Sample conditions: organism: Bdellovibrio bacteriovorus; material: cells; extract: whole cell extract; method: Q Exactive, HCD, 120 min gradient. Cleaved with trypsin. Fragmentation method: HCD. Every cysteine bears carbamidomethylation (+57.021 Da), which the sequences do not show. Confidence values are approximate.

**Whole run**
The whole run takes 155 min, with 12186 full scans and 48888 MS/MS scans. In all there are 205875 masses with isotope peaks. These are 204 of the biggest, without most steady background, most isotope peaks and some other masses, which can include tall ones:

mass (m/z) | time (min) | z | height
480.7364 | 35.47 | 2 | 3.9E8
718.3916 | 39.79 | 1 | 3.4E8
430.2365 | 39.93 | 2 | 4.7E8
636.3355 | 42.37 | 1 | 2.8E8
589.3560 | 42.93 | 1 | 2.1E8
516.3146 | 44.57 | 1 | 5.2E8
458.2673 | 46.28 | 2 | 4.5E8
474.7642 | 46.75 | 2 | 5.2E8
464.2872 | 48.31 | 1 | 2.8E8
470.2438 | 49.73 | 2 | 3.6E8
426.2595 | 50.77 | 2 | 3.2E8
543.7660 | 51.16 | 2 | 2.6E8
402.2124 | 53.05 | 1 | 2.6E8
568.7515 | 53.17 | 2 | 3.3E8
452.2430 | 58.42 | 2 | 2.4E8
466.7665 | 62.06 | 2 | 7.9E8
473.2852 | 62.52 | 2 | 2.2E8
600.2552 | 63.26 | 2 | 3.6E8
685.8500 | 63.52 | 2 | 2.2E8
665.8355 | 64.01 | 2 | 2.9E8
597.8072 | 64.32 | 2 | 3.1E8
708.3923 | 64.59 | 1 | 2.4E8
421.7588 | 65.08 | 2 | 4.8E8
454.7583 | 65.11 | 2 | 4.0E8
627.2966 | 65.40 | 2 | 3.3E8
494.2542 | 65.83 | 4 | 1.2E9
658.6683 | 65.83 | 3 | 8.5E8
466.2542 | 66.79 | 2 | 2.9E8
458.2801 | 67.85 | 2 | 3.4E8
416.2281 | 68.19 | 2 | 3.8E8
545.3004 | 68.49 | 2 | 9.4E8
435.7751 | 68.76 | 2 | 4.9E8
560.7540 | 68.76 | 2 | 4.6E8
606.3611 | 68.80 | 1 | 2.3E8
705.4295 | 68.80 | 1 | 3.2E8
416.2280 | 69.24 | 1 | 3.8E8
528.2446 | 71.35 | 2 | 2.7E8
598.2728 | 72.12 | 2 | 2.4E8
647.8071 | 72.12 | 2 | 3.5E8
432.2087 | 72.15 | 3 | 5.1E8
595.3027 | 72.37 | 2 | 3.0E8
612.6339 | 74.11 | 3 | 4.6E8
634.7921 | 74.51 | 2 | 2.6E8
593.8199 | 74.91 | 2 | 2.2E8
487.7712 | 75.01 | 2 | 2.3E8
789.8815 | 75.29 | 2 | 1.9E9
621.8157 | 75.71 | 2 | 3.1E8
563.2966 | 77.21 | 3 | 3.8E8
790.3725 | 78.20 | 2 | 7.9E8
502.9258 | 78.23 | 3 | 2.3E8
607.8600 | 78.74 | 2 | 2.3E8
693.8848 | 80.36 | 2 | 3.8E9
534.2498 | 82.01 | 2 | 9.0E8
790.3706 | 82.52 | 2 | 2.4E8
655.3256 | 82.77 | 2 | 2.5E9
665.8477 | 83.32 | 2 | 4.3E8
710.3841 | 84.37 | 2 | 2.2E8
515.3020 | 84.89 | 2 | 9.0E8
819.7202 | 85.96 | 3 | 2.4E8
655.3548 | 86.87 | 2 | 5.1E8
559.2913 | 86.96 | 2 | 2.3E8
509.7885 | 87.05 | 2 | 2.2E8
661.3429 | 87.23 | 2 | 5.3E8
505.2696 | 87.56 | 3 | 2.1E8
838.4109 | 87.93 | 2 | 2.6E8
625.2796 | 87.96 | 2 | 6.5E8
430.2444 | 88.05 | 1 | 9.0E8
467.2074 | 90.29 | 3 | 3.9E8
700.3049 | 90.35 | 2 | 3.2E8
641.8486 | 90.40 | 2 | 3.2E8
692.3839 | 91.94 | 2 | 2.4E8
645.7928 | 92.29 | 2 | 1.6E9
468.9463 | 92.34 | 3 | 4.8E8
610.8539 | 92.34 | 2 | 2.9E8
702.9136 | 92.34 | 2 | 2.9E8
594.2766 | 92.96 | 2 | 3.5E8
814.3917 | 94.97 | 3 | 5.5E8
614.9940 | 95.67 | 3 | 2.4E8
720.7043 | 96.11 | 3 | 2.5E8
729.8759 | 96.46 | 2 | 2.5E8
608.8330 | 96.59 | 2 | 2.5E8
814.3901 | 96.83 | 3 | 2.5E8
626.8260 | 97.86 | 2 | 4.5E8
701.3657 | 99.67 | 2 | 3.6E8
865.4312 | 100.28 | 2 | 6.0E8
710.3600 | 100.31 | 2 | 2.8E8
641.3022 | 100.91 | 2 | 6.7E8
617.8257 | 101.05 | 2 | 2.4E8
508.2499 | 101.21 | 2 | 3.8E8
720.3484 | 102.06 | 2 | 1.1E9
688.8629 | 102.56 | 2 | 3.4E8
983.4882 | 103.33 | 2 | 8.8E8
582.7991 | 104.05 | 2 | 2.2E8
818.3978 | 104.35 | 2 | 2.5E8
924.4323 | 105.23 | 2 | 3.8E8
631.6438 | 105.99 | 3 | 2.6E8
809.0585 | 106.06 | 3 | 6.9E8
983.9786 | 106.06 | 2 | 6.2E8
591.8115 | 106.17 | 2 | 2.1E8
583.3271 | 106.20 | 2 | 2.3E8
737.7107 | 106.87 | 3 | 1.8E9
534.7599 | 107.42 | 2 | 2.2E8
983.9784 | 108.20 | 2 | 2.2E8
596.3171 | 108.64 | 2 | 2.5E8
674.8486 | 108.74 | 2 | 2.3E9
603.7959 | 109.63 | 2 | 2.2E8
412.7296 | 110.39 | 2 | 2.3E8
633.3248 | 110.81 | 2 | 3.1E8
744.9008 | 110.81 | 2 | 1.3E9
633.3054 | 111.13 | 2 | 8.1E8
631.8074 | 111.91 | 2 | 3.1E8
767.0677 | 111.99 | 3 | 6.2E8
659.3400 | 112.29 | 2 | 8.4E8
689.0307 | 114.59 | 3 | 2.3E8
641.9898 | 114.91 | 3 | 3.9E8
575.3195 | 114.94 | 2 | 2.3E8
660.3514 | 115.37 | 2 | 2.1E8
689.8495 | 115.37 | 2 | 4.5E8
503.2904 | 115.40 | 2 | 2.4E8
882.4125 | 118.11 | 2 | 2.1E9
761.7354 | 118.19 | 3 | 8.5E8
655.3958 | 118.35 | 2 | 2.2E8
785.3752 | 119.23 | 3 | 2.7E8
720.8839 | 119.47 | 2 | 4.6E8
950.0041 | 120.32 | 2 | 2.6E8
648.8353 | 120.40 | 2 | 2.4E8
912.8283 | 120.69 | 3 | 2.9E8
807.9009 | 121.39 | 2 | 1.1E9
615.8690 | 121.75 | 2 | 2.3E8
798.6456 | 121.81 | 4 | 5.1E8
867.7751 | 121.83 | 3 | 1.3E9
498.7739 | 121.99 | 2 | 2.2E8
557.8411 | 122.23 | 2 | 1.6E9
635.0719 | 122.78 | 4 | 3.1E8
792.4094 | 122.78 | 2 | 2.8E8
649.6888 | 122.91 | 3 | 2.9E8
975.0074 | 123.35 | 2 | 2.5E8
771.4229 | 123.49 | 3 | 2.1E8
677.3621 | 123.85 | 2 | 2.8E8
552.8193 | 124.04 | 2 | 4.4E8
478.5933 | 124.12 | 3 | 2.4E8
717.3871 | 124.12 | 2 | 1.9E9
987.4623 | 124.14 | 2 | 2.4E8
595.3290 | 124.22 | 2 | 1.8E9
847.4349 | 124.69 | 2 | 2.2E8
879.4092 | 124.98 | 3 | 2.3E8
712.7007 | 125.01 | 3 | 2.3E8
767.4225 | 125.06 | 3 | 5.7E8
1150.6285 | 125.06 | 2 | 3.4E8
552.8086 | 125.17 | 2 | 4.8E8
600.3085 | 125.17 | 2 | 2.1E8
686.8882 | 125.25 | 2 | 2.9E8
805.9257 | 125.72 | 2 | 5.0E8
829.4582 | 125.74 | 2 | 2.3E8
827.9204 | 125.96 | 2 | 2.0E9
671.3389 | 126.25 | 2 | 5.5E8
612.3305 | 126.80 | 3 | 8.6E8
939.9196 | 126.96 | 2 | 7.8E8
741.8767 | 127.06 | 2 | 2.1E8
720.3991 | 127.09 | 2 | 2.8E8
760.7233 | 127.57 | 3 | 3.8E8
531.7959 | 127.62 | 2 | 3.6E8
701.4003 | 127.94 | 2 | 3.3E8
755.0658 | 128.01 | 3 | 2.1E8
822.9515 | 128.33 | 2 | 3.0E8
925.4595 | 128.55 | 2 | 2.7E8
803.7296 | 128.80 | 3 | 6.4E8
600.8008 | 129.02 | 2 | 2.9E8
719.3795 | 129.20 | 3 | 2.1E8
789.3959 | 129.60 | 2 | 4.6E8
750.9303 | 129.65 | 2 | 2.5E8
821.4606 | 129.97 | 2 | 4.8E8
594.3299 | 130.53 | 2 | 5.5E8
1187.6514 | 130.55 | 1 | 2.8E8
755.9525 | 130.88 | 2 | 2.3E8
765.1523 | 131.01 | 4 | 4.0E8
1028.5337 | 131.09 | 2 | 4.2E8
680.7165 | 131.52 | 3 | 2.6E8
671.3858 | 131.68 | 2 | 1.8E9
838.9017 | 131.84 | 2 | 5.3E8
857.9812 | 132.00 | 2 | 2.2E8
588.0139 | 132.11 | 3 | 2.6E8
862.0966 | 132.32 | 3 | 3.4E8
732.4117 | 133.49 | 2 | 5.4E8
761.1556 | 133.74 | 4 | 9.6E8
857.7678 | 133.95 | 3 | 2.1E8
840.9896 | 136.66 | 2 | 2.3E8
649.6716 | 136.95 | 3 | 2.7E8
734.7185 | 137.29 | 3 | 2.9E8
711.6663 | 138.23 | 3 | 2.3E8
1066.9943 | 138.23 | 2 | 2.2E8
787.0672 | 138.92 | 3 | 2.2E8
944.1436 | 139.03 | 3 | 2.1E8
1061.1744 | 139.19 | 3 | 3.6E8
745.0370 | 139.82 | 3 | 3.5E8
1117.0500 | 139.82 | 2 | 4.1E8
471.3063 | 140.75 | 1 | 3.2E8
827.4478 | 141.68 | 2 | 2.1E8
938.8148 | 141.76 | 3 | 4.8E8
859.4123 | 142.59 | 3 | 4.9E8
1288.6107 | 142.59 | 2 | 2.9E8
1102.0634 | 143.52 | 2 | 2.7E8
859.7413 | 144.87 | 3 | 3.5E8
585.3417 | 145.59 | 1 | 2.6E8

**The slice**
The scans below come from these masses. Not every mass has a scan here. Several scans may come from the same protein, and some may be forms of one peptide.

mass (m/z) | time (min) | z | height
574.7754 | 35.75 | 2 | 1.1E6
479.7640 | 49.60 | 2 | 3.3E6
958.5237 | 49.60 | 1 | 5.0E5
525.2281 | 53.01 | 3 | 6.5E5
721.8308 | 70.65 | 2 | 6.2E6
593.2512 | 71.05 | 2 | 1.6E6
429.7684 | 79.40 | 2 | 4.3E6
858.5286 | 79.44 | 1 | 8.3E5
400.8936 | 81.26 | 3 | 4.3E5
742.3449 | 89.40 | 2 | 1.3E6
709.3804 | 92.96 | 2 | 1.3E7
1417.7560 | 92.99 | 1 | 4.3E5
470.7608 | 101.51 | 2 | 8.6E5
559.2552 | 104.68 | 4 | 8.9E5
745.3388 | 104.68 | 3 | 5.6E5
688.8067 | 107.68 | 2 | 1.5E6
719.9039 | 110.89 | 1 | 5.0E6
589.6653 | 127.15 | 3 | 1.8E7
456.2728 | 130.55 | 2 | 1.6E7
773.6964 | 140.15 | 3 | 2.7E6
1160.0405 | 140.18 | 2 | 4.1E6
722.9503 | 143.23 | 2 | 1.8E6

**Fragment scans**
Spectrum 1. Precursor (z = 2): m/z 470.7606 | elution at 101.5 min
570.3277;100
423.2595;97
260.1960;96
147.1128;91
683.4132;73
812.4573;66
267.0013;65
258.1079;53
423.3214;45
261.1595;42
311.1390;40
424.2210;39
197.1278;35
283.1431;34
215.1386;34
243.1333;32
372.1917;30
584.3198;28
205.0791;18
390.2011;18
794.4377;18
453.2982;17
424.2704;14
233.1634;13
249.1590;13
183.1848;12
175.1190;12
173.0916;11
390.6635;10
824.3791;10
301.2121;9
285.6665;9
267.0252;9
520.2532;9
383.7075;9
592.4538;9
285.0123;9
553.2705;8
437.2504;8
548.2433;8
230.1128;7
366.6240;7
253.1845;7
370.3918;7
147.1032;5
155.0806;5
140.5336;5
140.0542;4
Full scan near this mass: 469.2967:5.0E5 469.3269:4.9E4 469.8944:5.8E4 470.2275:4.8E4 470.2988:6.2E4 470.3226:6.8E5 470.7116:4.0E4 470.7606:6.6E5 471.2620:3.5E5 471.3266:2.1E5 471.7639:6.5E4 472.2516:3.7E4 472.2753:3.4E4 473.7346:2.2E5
Peak labels:
* 147.1128 = y1
* 215.1386 = int(EL-CO)
* 230.1128 = a3
* 233.1634 = int(LF-CO)
* 243.1333 = int(EL)
* 258.1079 = b3
* 260.1960 = y2
* 261.1595 = int(LF)
* 283.1431 = int(FY-CO)
* 285.6665 = y4^2
* 311.1390 = int(FY)
* 372.1917 = int(ELF-H2O)
* 390.2011 = int(ELF)
* 423.2595 = y3
* 424.2210 = int(LFY)
* 570.3277 = y4
* 683.4132 = y5
* 794.4377 = y6-H2O
* 812.4573 = y6
Match: GAELFYLK, highly likely
Protein: Putative aminopeptidase (Bd0755, Q6MPT6)

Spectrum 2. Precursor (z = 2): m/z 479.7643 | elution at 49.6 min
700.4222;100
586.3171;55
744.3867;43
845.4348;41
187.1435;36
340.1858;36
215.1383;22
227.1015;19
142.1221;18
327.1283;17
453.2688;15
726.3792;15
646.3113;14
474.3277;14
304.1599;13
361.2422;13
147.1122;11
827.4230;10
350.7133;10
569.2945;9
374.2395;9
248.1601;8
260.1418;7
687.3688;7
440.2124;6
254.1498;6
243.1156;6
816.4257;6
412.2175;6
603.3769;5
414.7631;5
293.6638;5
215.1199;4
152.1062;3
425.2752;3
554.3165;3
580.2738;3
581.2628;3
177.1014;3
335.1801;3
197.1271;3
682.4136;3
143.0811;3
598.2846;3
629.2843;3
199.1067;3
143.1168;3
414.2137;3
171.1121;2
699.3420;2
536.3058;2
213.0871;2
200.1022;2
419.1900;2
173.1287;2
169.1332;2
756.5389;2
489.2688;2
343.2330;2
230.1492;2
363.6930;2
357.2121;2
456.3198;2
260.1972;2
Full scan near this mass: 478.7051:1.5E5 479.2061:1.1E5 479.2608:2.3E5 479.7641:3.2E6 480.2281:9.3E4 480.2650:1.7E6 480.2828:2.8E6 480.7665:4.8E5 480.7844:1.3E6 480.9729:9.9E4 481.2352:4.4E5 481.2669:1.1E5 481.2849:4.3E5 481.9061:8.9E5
Peak labels:
* 147.1122 = y1
* 171.1121 = int(TP-CO)
* 187.1435 = a2
* 197.1271 = b2-H2O
* 199.1067 = int(TP)
* 213.0871 = int(PD)
* 215.1383 = b2
* 254.1498 = b3-H2O
* 260.1972 = y2
* 293.6638 = y5^2
* 327.1283 = int(PDN)
* 335.1801 = y6-H2O^2
* 357.2121 = y3-NH3
* 363.6930 = y7-H2O^2
* 374.2395 = y3
* 414.2137 = y8-H2O^2
* 440.2124 = int(PDNL)
* 489.2688 = y4
* 569.2945 = y5-NH3
* 586.3171 = y5
* 687.3688 = y6
* 699.3420 = b7
* 726.3792 = y7-H2O
* 744.3867 = y7
* 827.4230 = y8-H2O
* 845.4348 = y8
Match: ITGTPDNLK, almost certain
Protein: YceI protein (yceI, Q6MP59)
Probable co-eluting peptide: AAGIQVDER, charge 2, m/z 479.75; its peaks: b2 143.0811, b3 200.1022, y2 304.1599, y3 419.1900, y5 646.3113, y7 816.4257

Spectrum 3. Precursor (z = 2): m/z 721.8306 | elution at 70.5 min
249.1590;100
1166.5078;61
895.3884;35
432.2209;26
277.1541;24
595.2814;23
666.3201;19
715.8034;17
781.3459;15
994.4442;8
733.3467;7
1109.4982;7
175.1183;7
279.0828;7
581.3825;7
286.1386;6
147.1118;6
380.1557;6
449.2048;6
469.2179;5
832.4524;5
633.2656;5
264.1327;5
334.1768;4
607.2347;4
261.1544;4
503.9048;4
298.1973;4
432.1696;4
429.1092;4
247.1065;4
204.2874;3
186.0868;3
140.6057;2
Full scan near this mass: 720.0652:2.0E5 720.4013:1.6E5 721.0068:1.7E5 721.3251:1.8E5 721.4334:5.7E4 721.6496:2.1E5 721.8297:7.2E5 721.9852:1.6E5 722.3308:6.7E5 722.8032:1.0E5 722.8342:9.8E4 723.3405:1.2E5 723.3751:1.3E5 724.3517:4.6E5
Peak labels:
* 147.1118 = y1
* 249.1590 = a2
* 261.1544 = y2
* 277.1541 = b2
* 286.1386 = int(LGD)
* 334.1768 = b3
* 432.2209 = y4
* 449.2048 = b4
* 595.2814 = y5
* 666.3201 = y6
* 781.3459 = y7
* 895.3884 = y8
* 994.4442 = y9
* 1109.4982 = y10
* 1166.5078 = y11
Match: YLGDVNDAYGNNK, almost certain
Protein: YceI protein (yceI, Q6MP59)

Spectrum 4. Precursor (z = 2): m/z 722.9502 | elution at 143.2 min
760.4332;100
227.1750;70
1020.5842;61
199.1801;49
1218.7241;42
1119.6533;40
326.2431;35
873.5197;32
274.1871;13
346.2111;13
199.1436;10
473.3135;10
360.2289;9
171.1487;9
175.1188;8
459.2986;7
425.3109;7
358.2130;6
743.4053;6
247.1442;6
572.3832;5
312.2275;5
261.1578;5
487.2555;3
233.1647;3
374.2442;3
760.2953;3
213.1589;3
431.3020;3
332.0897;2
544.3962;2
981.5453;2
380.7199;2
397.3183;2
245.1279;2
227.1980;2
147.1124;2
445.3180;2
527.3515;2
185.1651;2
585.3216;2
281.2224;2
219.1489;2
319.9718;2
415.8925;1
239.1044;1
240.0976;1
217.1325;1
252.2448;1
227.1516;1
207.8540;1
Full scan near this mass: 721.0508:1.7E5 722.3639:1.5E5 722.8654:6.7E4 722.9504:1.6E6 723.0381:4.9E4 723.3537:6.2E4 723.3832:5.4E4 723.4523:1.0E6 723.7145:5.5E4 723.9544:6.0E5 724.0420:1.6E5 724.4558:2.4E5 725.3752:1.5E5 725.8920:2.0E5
Peak labels:
* 171.1487 = int(VV-CO)
* 175.1188 = y1
* 185.1651 = int(IV-CO)
* 199.1436 = int(VV)
* 199.1801 = a2
* 213.1589 = int(IV)
* 217.1325 = int(PF-CO)
* 219.1489 = int(VF-CO)
* 227.1750 = b2
* 233.1647 = int(FL-CO)
* 245.1279 = int(PF)
* 247.1442 = int(VF)
* 261.1578 = int(FL)
* 274.1871 = y2
* 312.2275 = int(IVV)
* 326.2431 = b3
* 346.2111 = int(VVF)
* 358.2130 = int(FLP)
* 360.2289 = int(VFL)
* 380.7199 = y6^2
* 397.3183 = a4
* 425.3109 = b4
* 459.2986 = int(IVVF)
* 487.2555 = int(PFLE)
* 572.3832 = b5
* 743.4053 = y6-NH3
* 760.4332 = y6
* 873.5197 = y7
* 1020.5842 = y8
* 1119.6533 = y9
* 1218.7241 = y10
Match: IIVVFLPFLEVR, almost certain
Protein: PilZ domain-containing protein (Bd2147, Q6ML71)

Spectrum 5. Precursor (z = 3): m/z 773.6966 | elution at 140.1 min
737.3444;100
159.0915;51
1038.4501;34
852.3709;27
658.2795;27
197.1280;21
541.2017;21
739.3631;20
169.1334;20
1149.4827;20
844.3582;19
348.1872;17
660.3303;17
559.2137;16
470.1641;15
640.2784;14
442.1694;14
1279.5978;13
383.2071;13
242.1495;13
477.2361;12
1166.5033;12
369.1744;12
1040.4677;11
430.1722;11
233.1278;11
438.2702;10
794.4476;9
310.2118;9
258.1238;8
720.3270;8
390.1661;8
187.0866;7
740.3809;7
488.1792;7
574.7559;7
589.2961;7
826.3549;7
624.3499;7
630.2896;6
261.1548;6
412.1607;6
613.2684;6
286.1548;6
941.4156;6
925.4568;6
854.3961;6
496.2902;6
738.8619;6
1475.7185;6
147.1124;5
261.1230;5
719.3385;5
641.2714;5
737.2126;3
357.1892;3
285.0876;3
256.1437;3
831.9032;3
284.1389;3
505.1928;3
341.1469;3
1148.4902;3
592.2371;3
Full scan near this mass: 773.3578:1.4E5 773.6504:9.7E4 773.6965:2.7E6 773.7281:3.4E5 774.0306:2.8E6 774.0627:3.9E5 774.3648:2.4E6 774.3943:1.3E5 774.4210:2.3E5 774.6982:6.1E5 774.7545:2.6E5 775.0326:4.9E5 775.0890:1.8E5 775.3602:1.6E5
Peak labels:
* 147.1124 = y1
* 159.0915 = imm W
* 169.1334 = int(PV-CO)
* 197.1280 = int(PV)
* 233.1278 = int(PY-CO)
* 242.1495 = int(IQ)
* 256.1437 = int(WP-CO)
* 258.1238 = int(WA)
* 261.1230 = int(PY)
* 261.1548 = y2
* 284.1389 = int(WP)
* 286.1548 = int(VW)
* 310.2118 = int(PVI)
* 348.1872 = y3
* 357.1892 = int(WAV)
* 369.1744 = y6^2
* 383.2071 = int(VWP)
* 390.1661 = int(PYE)
* 430.1722 = int(QWD)
* 438.2702 = int(PVIQ)
* 470.1641 = b4-H2O
* 477.2361 = y4
* 488.1792 = b4
* 496.2902 = int(WPVI)
* 505.1928 = int(DPYE)
* 541.2017 = b5-H2O
* 559.2137 = b5
* 574.7559 = y9-H2O^2
* 624.3499 = int(PVIQW)
* 630.2896 = a6
* 640.2784 = b6-H2O
* 658.2795 = b6
* 719.3385 = y6-H2O
* 720.3270 = y6-NH3
* 737.3444 = y6
* 826.3549 = b7-H2O
* 844.3582 = b7
* 852.3709 = y7
* 941.4156 = b8
* 1038.4501 = y8
* 1040.4677 = b9
* 1148.4902 = y9-H2O
* 1149.4827 = y9-NH3
* 1166.5033 = y9
* 1279.5978 = y10
* 1475.7185 = y12
Match: EGDWAVWPVIQWDPYESNK, almost certain
Protein: Dipeptide transport system permease protein (dppC, Q6MQU7)

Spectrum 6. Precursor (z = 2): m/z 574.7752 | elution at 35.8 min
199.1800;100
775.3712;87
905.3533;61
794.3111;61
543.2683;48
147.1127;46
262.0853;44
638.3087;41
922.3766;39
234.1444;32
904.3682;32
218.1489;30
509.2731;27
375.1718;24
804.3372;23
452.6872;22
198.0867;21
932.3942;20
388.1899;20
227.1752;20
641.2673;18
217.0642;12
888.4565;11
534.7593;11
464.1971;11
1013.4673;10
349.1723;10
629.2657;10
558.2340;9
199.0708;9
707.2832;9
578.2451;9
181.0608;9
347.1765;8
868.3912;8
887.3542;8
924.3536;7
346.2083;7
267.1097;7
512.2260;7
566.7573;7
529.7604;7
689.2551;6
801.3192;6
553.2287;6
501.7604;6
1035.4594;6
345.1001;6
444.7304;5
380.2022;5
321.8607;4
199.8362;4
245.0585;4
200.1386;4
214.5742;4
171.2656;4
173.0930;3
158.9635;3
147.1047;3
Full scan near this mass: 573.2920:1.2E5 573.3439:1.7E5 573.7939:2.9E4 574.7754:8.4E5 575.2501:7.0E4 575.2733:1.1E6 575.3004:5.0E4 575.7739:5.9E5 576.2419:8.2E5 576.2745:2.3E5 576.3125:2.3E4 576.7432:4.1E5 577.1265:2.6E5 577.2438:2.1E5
Peak labels:
* 147.1127 = y1
* 199.1800 = a2
* 227.1752 = b2
* 234.1444 = y2
* 349.1723 = y3
* 452.6872 = y8-H2O^2
* 464.1971 = y4
* 578.2451 = y5
* 707.2832 = y6
* 794.3111 = y7
* 904.3682 = y8-H2O
* 905.3533 = y8-NH3
* 922.3766 = y8
* 1035.4594 = y9
Match: LIQSENDDSK, almost certain
Protein: Putative aminopeptidase (Bd0755, Q6MPT6)
Probable co-eluting peptide: M[+15.9949]NLHEYQAK, charge 2, m/z 575.27; its peaks: y2 218.1489, b2 262.0853, y3 346.2083, b3 375.1718, y4 509.2731, b4 512.2260, b5 641.2673, y6 775.3712, b6 804.3372, y7 888.4565, b7 932.3942

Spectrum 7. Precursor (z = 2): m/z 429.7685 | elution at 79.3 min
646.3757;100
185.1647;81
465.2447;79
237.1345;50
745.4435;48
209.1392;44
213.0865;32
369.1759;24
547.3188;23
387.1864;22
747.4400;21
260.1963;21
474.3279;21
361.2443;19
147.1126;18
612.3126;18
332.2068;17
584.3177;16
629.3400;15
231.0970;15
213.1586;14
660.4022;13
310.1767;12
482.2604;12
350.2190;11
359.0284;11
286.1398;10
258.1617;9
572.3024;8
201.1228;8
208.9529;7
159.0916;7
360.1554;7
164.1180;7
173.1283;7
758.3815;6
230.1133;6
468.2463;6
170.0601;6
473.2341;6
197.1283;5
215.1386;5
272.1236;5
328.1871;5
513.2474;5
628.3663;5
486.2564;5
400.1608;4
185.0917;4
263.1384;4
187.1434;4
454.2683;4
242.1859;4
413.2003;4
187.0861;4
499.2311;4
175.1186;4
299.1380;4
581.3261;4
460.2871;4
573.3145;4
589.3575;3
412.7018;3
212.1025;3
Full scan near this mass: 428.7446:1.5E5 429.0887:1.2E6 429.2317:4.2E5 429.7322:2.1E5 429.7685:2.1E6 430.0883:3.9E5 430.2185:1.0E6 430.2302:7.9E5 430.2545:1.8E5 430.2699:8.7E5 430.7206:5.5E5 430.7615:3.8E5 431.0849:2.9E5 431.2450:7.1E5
Peak labels:
* 147.1126 = y1
* 185.1647 = a2
* 213.1586 = b2
* 242.1859 = a3
* 260.1963 = y2
* 272.1236 = int(VGD)
* 286.1398 = int(GDL)
* 361.2443 = y3
* 387.1864 = int(GDLT)
* 474.3279 = y4
* 581.3261 = b6-H2O
* 589.3575 = y5
* 628.3663 = y6-H2O
* 646.3757 = y6
* 745.4435 = y7
Match: IVGDLTLK, highly likely
Protein: YceI protein (yceI, Q6MP59)

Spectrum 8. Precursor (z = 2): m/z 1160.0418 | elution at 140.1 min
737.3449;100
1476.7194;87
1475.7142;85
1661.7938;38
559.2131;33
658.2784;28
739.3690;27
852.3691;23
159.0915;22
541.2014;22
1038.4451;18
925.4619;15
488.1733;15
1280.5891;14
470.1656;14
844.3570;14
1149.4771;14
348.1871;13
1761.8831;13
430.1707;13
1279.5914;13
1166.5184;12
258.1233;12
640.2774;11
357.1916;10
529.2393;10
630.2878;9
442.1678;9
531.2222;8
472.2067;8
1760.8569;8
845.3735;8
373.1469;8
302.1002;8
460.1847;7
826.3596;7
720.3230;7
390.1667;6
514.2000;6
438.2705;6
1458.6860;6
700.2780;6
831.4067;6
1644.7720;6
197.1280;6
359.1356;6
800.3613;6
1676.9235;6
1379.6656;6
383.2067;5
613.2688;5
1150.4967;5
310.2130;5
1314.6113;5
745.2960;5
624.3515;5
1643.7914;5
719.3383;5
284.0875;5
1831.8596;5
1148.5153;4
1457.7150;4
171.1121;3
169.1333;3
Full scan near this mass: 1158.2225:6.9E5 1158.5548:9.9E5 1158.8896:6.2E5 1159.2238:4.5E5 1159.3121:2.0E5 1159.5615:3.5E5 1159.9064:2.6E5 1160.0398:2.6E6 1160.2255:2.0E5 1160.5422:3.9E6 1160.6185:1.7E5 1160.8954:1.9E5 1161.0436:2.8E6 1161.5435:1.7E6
The same neutral mass as scan 5, in a different charge state and at about the same time. Recurring here: scan 5's b7, y3, y6, y7, y8, y9, y10 and y12.
Peak labels:
* 159.0915 = imm W
* 169.1333 = int(PV-CO)
* 171.1121 = int(AV)
* 197.1280 = int(PV)
* 258.1233 = int(WA)
* 284.0875 = b3-H2O
* 302.1002 = b3
* 310.2130 = int(PVI)
* 348.1871 = y3
* 357.1916 = int(WAV)
* 359.1356 = int(GDW)
* 373.1469 = int(DWA)
* 383.2067 = int(VWP)
* 390.1667 = int(PYE)
* 430.1707 = int(QWD)
* 438.2705 = int(PVIQ)
* 460.1847 = a4
* 470.1656 = b4-H2O
* 488.1733 = b4
* 531.2222 = a5
* 541.2014 = b5-H2O
* 559.2131 = b5
* 624.3515 = int(PVIQW)
* 630.2878 = a6
* 640.2774 = b6-H2O
* 658.2784 = b6
* 719.3383 = y6-H2O
* 720.3230 = y6-NH3
* 737.3449 = y6
* 826.3596 = b7-H2O
* 831.4067 = y13^2
* 844.3570 = b7
* 852.3691 = y7
* 1038.4451 = y8
* 1149.4771 = y9-NH3
* 1166.5184 = y9
* 1279.5914 = y10
* 1280.5891 = y10+i
* 1457.7150 = y12-H2O
* 1458.6860 = y12-NH3
* 1475.7142 = y12
* 1476.7194 = y12+i
* 1643.7914 = y13-H2O
* 1644.7720 = y13-NH3
* 1661.7938 = y13
* 1760.8569 = y14
Match: EGDWAVWPVIQWDPYESNK, almost certain
Protein: Dipeptide transport system permease protein (dppC, Q6MQU7)

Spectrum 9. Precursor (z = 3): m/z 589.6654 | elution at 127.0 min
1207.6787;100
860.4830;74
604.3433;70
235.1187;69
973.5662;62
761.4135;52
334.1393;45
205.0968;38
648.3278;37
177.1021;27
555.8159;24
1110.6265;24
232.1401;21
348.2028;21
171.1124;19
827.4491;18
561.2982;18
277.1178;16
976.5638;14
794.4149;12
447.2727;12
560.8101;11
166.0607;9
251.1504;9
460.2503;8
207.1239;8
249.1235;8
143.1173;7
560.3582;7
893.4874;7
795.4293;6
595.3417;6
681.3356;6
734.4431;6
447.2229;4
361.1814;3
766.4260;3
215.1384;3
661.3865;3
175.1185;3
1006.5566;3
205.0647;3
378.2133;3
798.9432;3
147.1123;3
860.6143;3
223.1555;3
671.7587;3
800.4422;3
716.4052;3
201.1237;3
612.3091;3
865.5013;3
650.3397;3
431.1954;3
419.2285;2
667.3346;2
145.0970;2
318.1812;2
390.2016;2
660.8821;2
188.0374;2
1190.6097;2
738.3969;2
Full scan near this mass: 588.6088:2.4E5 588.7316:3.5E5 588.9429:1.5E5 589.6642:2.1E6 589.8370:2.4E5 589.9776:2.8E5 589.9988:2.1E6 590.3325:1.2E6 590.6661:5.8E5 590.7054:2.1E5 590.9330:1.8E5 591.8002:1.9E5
Peak labels:
* 143.1173 = a2
* 171.1124 = b2
* 175.1185 = y1
* 177.1021 = int(GF-CO)
* 201.1237 = int(IS)
* 205.0968 = int(GF)
* 207.1239 = int(PH-CO)
* 223.1555 = int(HL-CO)
* 232.1401 = y2
* 235.1187 = int(PH)
* 249.1235 = int(FE-CO)
* 251.1504 = int(HL)
* 277.1178 = int(FE)
* 318.1812 = b3
* 334.1393 = int(GFE)
* 348.2028 = int(IPH)
* 361.1814 = y3
* 390.2016 = int(FEI)
* 419.2285 = a4
* 447.2229 = b4
* 447.2727 = int(PHLV)
* 460.2503 = y4
* 555.8159 = y10^2
* 560.3582 = int(PHLVI)
* 561.2982 = y5
* 595.3417 = y11-H2O^2
* 604.3433 = y11^2
* 648.3278 = y6
* 660.8821 = y12^2
* 661.3865 = y12^2+i
* 716.4052 = y13-H2O^2
* 761.4135 = y7
* 766.4260 = a7
* 794.4149 = b7
* 798.9432 = y14^2
* 827.4491 = y15^2
* 860.4830 = y8
* 973.5662 = y9
* 1110.6265 = y10
* 1207.6787 = y11
Match: IGFEIPHLVISTVEGR, almost certain
Protein: YceI protein (yceI, Q6MP59)

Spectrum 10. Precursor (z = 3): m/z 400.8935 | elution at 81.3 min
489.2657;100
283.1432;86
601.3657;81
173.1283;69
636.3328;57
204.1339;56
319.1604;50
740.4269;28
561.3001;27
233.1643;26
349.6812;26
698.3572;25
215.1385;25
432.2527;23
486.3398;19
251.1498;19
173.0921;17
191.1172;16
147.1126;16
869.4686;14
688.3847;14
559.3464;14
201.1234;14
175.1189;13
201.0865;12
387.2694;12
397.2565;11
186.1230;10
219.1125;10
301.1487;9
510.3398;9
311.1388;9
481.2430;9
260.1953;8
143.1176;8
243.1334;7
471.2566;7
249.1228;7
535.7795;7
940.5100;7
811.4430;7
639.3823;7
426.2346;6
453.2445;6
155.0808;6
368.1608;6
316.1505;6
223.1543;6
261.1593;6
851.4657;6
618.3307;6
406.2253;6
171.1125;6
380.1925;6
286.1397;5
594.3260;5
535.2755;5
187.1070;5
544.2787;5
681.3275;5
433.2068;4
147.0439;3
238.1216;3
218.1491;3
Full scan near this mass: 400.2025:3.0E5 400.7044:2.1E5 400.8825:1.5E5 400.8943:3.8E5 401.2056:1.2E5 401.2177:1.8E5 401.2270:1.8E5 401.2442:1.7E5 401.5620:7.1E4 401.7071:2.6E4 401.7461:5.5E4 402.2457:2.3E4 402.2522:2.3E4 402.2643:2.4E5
Peak labels:
* 147.1126 = y1
* 233.1643 = a2
* 260.1953 = y2
* 261.1593 = b2
* 397.2565 = y3
* 426.2346 = y7-H2O^2
* 510.3398 = y4
* 535.7795 = y9-NH3^2
* 544.2787 = b5-H2O
* 639.3823 = y5
* 740.4269 = y6
* 851.4657 = y7-H2O
* 869.4686 = y7
* 940.5100 = y8
Match: IFAETELHLK, highly likely
Protein: Putative aminopeptidase (Bd0755, Q6MPT6)
Probable co-eluting peptide: YFGIDGK, charge 2, m/z 400.20; its peaks: y2 204.1339, b2 311.1388, y3 319.1604, b3 368.1608, b4 481.2430, y5 489.2657, y6 636.3328

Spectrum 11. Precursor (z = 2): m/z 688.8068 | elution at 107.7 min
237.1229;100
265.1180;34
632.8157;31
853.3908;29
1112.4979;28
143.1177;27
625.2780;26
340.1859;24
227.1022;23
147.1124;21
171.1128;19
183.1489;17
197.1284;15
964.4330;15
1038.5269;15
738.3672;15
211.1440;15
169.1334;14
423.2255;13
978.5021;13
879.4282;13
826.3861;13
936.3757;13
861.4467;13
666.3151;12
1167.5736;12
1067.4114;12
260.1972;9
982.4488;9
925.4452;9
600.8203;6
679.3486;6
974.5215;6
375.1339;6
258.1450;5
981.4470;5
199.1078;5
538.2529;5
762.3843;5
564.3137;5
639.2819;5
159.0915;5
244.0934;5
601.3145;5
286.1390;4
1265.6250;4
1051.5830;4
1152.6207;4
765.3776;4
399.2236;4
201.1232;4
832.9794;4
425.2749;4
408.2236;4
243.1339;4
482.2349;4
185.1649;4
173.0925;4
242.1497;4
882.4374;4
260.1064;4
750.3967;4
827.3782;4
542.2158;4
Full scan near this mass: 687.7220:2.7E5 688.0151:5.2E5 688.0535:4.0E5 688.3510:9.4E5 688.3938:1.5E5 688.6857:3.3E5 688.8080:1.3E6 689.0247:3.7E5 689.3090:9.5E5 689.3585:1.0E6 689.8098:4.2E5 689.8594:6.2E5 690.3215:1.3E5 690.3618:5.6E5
Peak labels:
* 147.1124 = y1
* 201.1232 = int(LS)
* 237.1229 = a2
* 244.0934 = int(QD)
* 258.1450 = y2-H2O
* 260.1064 = int(MQ)
* 265.1180 = b2
* 375.1339 = int(MQD)
* 423.2255 = y3
* 538.2529 = y4
* 625.2780 = y5
* 738.3672 = y6
* 853.3908 = y7
* 936.3757 = b8-H2O
* 964.4330 = y8-NH3
* 981.4470 = y8
* 1112.4979 = y9
Match: TYMQDLSDFEK, almost certain
Protein: Putative aminopeptidase (Bd0755, Q6MPT6)

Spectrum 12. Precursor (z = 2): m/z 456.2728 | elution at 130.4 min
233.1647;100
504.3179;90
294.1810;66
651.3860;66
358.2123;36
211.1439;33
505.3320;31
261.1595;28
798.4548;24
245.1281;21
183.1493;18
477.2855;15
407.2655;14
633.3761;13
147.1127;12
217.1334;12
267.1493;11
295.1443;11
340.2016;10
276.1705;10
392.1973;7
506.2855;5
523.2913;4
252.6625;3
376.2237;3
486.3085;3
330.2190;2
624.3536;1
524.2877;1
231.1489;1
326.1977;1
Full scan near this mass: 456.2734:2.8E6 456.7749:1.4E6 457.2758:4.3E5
Peak labels:
* 147.1127 = y1
* 183.1493 = int(PL-CO)
* 211.1439 = int(PL)
* 217.1334 = int(FP-CO)
* 233.1647 = a2
* 245.1281 = int(FP)
* 252.6625 = y4^2
* 261.1595 = b2
* 267.1493 = int(FF-CO)
* 276.1705 = y2-H2O
* 294.1810 = y2
* 295.1443 = int(FF)
* 326.1977 = y5^2
* 358.2123 = int(FPL)
* 392.1973 = int(FFP)
* 407.2655 = y3
* 486.3085 = y4-H2O
* 504.3179 = y4
* 651.3860 = y5
* 798.4548 = y6
Match: LFFPLFK, almost certain
Protein: Dipeptide transport system permease protein (dppC, Q6MQU7)

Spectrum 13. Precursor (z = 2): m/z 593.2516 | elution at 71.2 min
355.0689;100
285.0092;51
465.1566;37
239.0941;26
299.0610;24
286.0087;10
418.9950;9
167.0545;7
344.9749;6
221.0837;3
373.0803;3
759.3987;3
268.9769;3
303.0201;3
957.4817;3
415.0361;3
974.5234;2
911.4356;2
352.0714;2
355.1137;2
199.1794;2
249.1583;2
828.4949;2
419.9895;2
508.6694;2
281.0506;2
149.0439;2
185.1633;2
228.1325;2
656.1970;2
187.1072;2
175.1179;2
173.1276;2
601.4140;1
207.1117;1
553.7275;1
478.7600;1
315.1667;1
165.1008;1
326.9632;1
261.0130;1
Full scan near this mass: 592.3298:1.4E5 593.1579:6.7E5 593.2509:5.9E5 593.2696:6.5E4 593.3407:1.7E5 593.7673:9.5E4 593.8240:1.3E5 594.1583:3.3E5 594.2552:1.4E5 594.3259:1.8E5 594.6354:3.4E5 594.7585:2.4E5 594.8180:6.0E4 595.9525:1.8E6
Peak labels: none
Match: unassigned

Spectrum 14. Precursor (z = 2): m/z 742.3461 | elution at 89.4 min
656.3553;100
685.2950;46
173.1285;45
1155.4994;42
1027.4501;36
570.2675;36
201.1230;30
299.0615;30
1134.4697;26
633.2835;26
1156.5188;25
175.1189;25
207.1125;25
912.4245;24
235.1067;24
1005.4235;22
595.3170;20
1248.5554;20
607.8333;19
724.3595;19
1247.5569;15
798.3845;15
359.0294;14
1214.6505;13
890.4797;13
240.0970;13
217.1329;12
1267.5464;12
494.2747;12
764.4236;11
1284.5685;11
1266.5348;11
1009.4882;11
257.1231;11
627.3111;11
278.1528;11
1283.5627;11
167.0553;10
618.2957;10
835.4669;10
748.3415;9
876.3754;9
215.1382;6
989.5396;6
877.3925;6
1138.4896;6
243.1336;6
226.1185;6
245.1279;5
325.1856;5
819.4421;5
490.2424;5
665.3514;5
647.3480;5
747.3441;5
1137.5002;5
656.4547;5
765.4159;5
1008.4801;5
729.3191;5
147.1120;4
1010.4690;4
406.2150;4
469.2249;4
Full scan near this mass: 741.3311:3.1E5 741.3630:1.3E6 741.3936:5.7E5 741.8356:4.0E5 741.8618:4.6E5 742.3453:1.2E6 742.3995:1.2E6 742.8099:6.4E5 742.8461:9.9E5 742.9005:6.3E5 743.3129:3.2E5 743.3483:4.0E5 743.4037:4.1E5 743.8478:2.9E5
Peak labels:
* 173.1285 = a2
* 175.1189 = y1
* 201.1230 = b2
* 469.2249 = y3
* 570.2675 = y4
* 633.2835 = y10-H2O^2
* 685.2950 = y5
* 798.3845 = y6
* 912.4245 = y7
* 1027.4501 = y8
* 1137.5002 = y9-H2O
* 1138.4896 = y9-NH3
* 1155.4994 = y9
* 1266.5348 = y10-NH3
* 1267.5464 = y10-NH3+i
* 1283.5627 = y10
* 1284.5685 = y10+i
Match: SLQQDNLDTYMR, almost certain
Protein: Putative aminopeptidase (Bd0755, Q6MPT6)
Probable co-eluting peptide: AYLEEEEQWER, charge 2, m/z 741.33; its peaks: b2 235.1067, y3 490.2424, y4 618.2957, y5 747.3441, y7 1005.4235, y8 1134.4697, y9 1247.5569

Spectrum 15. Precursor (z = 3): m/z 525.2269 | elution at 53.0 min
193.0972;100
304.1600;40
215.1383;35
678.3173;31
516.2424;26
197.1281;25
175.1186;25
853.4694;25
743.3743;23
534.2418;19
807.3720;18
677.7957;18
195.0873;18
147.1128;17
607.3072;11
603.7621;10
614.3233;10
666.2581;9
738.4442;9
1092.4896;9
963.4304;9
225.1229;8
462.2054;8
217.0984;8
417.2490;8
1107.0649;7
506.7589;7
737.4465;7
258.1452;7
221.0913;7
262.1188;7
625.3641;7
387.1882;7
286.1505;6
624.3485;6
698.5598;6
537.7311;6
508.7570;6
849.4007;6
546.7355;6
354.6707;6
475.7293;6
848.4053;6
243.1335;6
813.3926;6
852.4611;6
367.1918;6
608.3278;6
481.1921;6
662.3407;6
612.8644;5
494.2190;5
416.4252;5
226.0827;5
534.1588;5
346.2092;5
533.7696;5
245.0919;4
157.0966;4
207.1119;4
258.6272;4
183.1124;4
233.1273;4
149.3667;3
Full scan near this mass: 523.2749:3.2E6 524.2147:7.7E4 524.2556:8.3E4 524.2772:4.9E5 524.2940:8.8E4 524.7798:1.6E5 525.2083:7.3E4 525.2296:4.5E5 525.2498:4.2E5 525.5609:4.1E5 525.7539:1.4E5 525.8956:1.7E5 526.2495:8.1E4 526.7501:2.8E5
Peak labels:
* 147.1128 = y1
* 193.0972 = a2
* 221.0913 = b2
* 258.1452 = y2-H2O
* 367.1918 = y6^2
* 387.1882 = y3-H2O
* 534.2418 = y4
* 537.7311 = y9-H2O^2
* 546.7355 = y9^2
* 603.7621 = y10^2
* 662.3407 = y5
* 848.4053 = y7
* 963.4304 = y8
* 1092.4896 = y9
Match: GYFNEDDAKEEEK, almost certain
Protein: Putative aminopeptidase (Bd0755, Q6MPT6)

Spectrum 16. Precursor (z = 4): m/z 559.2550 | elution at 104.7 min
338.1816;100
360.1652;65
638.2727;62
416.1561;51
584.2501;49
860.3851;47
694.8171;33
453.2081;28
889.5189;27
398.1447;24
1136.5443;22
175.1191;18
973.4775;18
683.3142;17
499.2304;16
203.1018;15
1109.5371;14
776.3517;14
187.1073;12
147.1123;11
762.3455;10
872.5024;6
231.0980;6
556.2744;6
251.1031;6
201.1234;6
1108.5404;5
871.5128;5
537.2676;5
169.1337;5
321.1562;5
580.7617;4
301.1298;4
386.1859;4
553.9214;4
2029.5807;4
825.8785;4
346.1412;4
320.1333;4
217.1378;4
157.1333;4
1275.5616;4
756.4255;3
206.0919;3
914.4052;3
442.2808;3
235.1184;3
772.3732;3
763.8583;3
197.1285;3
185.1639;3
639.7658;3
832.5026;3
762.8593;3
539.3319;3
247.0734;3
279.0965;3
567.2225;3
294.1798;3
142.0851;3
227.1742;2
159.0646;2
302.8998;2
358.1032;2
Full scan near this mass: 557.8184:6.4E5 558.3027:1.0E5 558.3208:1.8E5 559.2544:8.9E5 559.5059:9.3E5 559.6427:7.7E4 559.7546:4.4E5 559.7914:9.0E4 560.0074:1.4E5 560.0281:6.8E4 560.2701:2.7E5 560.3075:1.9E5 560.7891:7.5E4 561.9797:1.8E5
Peak labels:
* 175.1191 = y1
* 235.1184 = int(HP)
* 247.0734 = int(MD)
* 251.1031 = a2
* 279.0965 = b2
* 301.1298 = int(YH)
* 321.1562 = y2-NH3
* 338.1816 = y2
* 346.1412 = int(VMD)
* 398.1447 = b3-H2O
* 416.1561 = b3
* 453.2081 = y3
* 499.2304 = int(YHPT)
* 567.2225 = y4-NH3
* 580.7617 = b10^2
* 584.2501 = y4
* 638.2727 = b11^2
* 683.3142 = y5
* 694.8171 = b12^2
* 776.3517 = b13^2
* 825.8785 = b14^2
Match: DYHPTAFGRDDIYVMDYR, almost certain
Protein: Dipeptide transport system permease protein (dppC, Q6MQU7)

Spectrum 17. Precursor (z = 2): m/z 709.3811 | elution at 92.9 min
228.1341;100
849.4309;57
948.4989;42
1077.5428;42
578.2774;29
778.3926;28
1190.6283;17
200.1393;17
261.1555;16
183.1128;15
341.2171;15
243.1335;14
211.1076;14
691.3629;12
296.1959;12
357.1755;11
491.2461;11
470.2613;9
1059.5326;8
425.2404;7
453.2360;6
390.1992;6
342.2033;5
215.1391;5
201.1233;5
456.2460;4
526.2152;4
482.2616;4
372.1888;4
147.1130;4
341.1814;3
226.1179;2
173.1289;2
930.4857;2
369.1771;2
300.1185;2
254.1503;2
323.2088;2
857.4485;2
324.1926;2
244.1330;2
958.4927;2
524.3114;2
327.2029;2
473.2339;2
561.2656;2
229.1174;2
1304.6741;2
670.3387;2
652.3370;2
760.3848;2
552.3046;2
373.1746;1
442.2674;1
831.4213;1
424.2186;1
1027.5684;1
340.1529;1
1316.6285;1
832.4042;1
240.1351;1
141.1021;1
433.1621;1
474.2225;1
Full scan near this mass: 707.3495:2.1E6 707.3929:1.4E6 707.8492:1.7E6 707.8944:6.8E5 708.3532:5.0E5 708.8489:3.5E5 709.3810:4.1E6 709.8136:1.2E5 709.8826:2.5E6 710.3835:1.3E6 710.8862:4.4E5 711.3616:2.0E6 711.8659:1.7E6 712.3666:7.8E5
Peak labels:
* 147.1130 = y1
* 173.1289 = int(SI-CO)
* 183.1128 = int(SI-H2O)
* 200.1393 = a2
* 201.1233 = int(SI)
* 211.1076 = b2-NH3
* 215.1391 = int(IE-CO)
* 228.1341 = b2
* 229.1174 = int(EV)
* 243.1335 = int(IE)
* 261.1555 = y2
* 323.2088 = b3-H2O
* 324.1926 = b3-NH3
* 341.2171 = b3
* 342.2033 = int(IEV)
* 357.1755 = int(NIE)
* 372.1888 = y3-H2O
* 373.1746 = y3-NH3
* 390.1992 = y3
* 442.2674 = a4
* 453.2360 = b4-NH3
* 456.2460 = int(NIEV)
* 470.2613 = b4
* 473.2339 = y4-H2O
* 474.2225 = y4-NH3
* 491.2461 = y4
* 552.3046 = b5-NH3
* 578.2774 = y5
* 691.3629 = y6
* 760.3848 = y7-H2O
* 778.3926 = y7
* 831.4213 = y8-H2O
* 832.4042 = y8-NH3
* 849.4309 = y8
* 930.4857 = y9-H2O
* 948.4989 = y9
* 1059.5326 = y10-H2O
* 1077.5428 = y10
* 1190.6283 = y11
* 1304.6741 = y12
Match: LNIEVASISTENK, almost certain
Protein: YceI protein (yceI, Q6MP59)

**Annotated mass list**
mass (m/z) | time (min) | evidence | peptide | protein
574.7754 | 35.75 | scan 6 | LIQSENDDSK | Putative aminopeptidase (Q6MPT6)
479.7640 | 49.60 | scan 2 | ITGTPDNLK | yceI
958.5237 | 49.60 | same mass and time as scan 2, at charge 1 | ITGTPDNLK | yceI
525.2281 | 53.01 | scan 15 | GYFNEDDAKEEEK | Putative aminopeptidase (Q6MPT6)
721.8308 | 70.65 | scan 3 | YLGDVNDAYGNNK | yceI
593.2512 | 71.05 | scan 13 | not assigned | -
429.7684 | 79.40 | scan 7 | IVGDLTLK | yceI
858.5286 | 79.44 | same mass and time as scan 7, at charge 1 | IVGDLTLK | yceI
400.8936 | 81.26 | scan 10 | IFAETELHLK | Putative aminopeptidase (Q6MPT6)
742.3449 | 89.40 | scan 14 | SLQQDNLDTYMR | Putative aminopeptidase (Q6MPT6)
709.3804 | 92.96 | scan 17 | LNIEVASISTENK | yceI
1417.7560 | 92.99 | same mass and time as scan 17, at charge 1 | LNIEVASISTENK | yceI
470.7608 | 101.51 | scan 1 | GAELFYLK | Putative aminopeptidase (Q6MPT6)
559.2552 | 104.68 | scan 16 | DYHPTAFGRDDIYVMDYR | dppC
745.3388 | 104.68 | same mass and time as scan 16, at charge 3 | DYHPTAFGRDDIYVMDYR | dppC
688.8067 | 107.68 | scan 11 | TYMQDLSDFEK | Putative aminopeptidase (Q6MPT6)
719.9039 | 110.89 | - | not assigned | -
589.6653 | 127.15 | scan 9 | IGFEIPHLVISTVEGR | yceI
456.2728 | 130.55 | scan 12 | LFFPLFK | dppC
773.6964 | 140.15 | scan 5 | EGDWAVWPVIQWDPYESNK | dppC
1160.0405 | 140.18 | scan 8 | EGDWAVWPVIQWDPYESNK | dppC
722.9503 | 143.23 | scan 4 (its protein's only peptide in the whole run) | IIVVFLPFLEVR | PilZ domain-containing protein (Q6ML71) (rests on one peptide)

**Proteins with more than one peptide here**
- Scans 1, 6, 10, 11, 14 and 15: 6 peptides of Putative aminopeptidase (Bd0755, Q6MPT6). These scans cover residues 66-75, 120-144, 204-211, 222-231 and 303-313 of its 349 residues.
- Scans 2, 3, 7, 9 and 17: 5 peptides of YceI protein (yceI, Q6MP59). These scans cover residues 36-51, 72-84, 111-127 and 139-151 of its 199 residues.
- Scans 5, 8, 12 and 16: 3 peptides of Dipeptide transport system permease protein (dppC, Q6MQU7). These scans cover residues 59-83 and 89-107 of its 339 residues.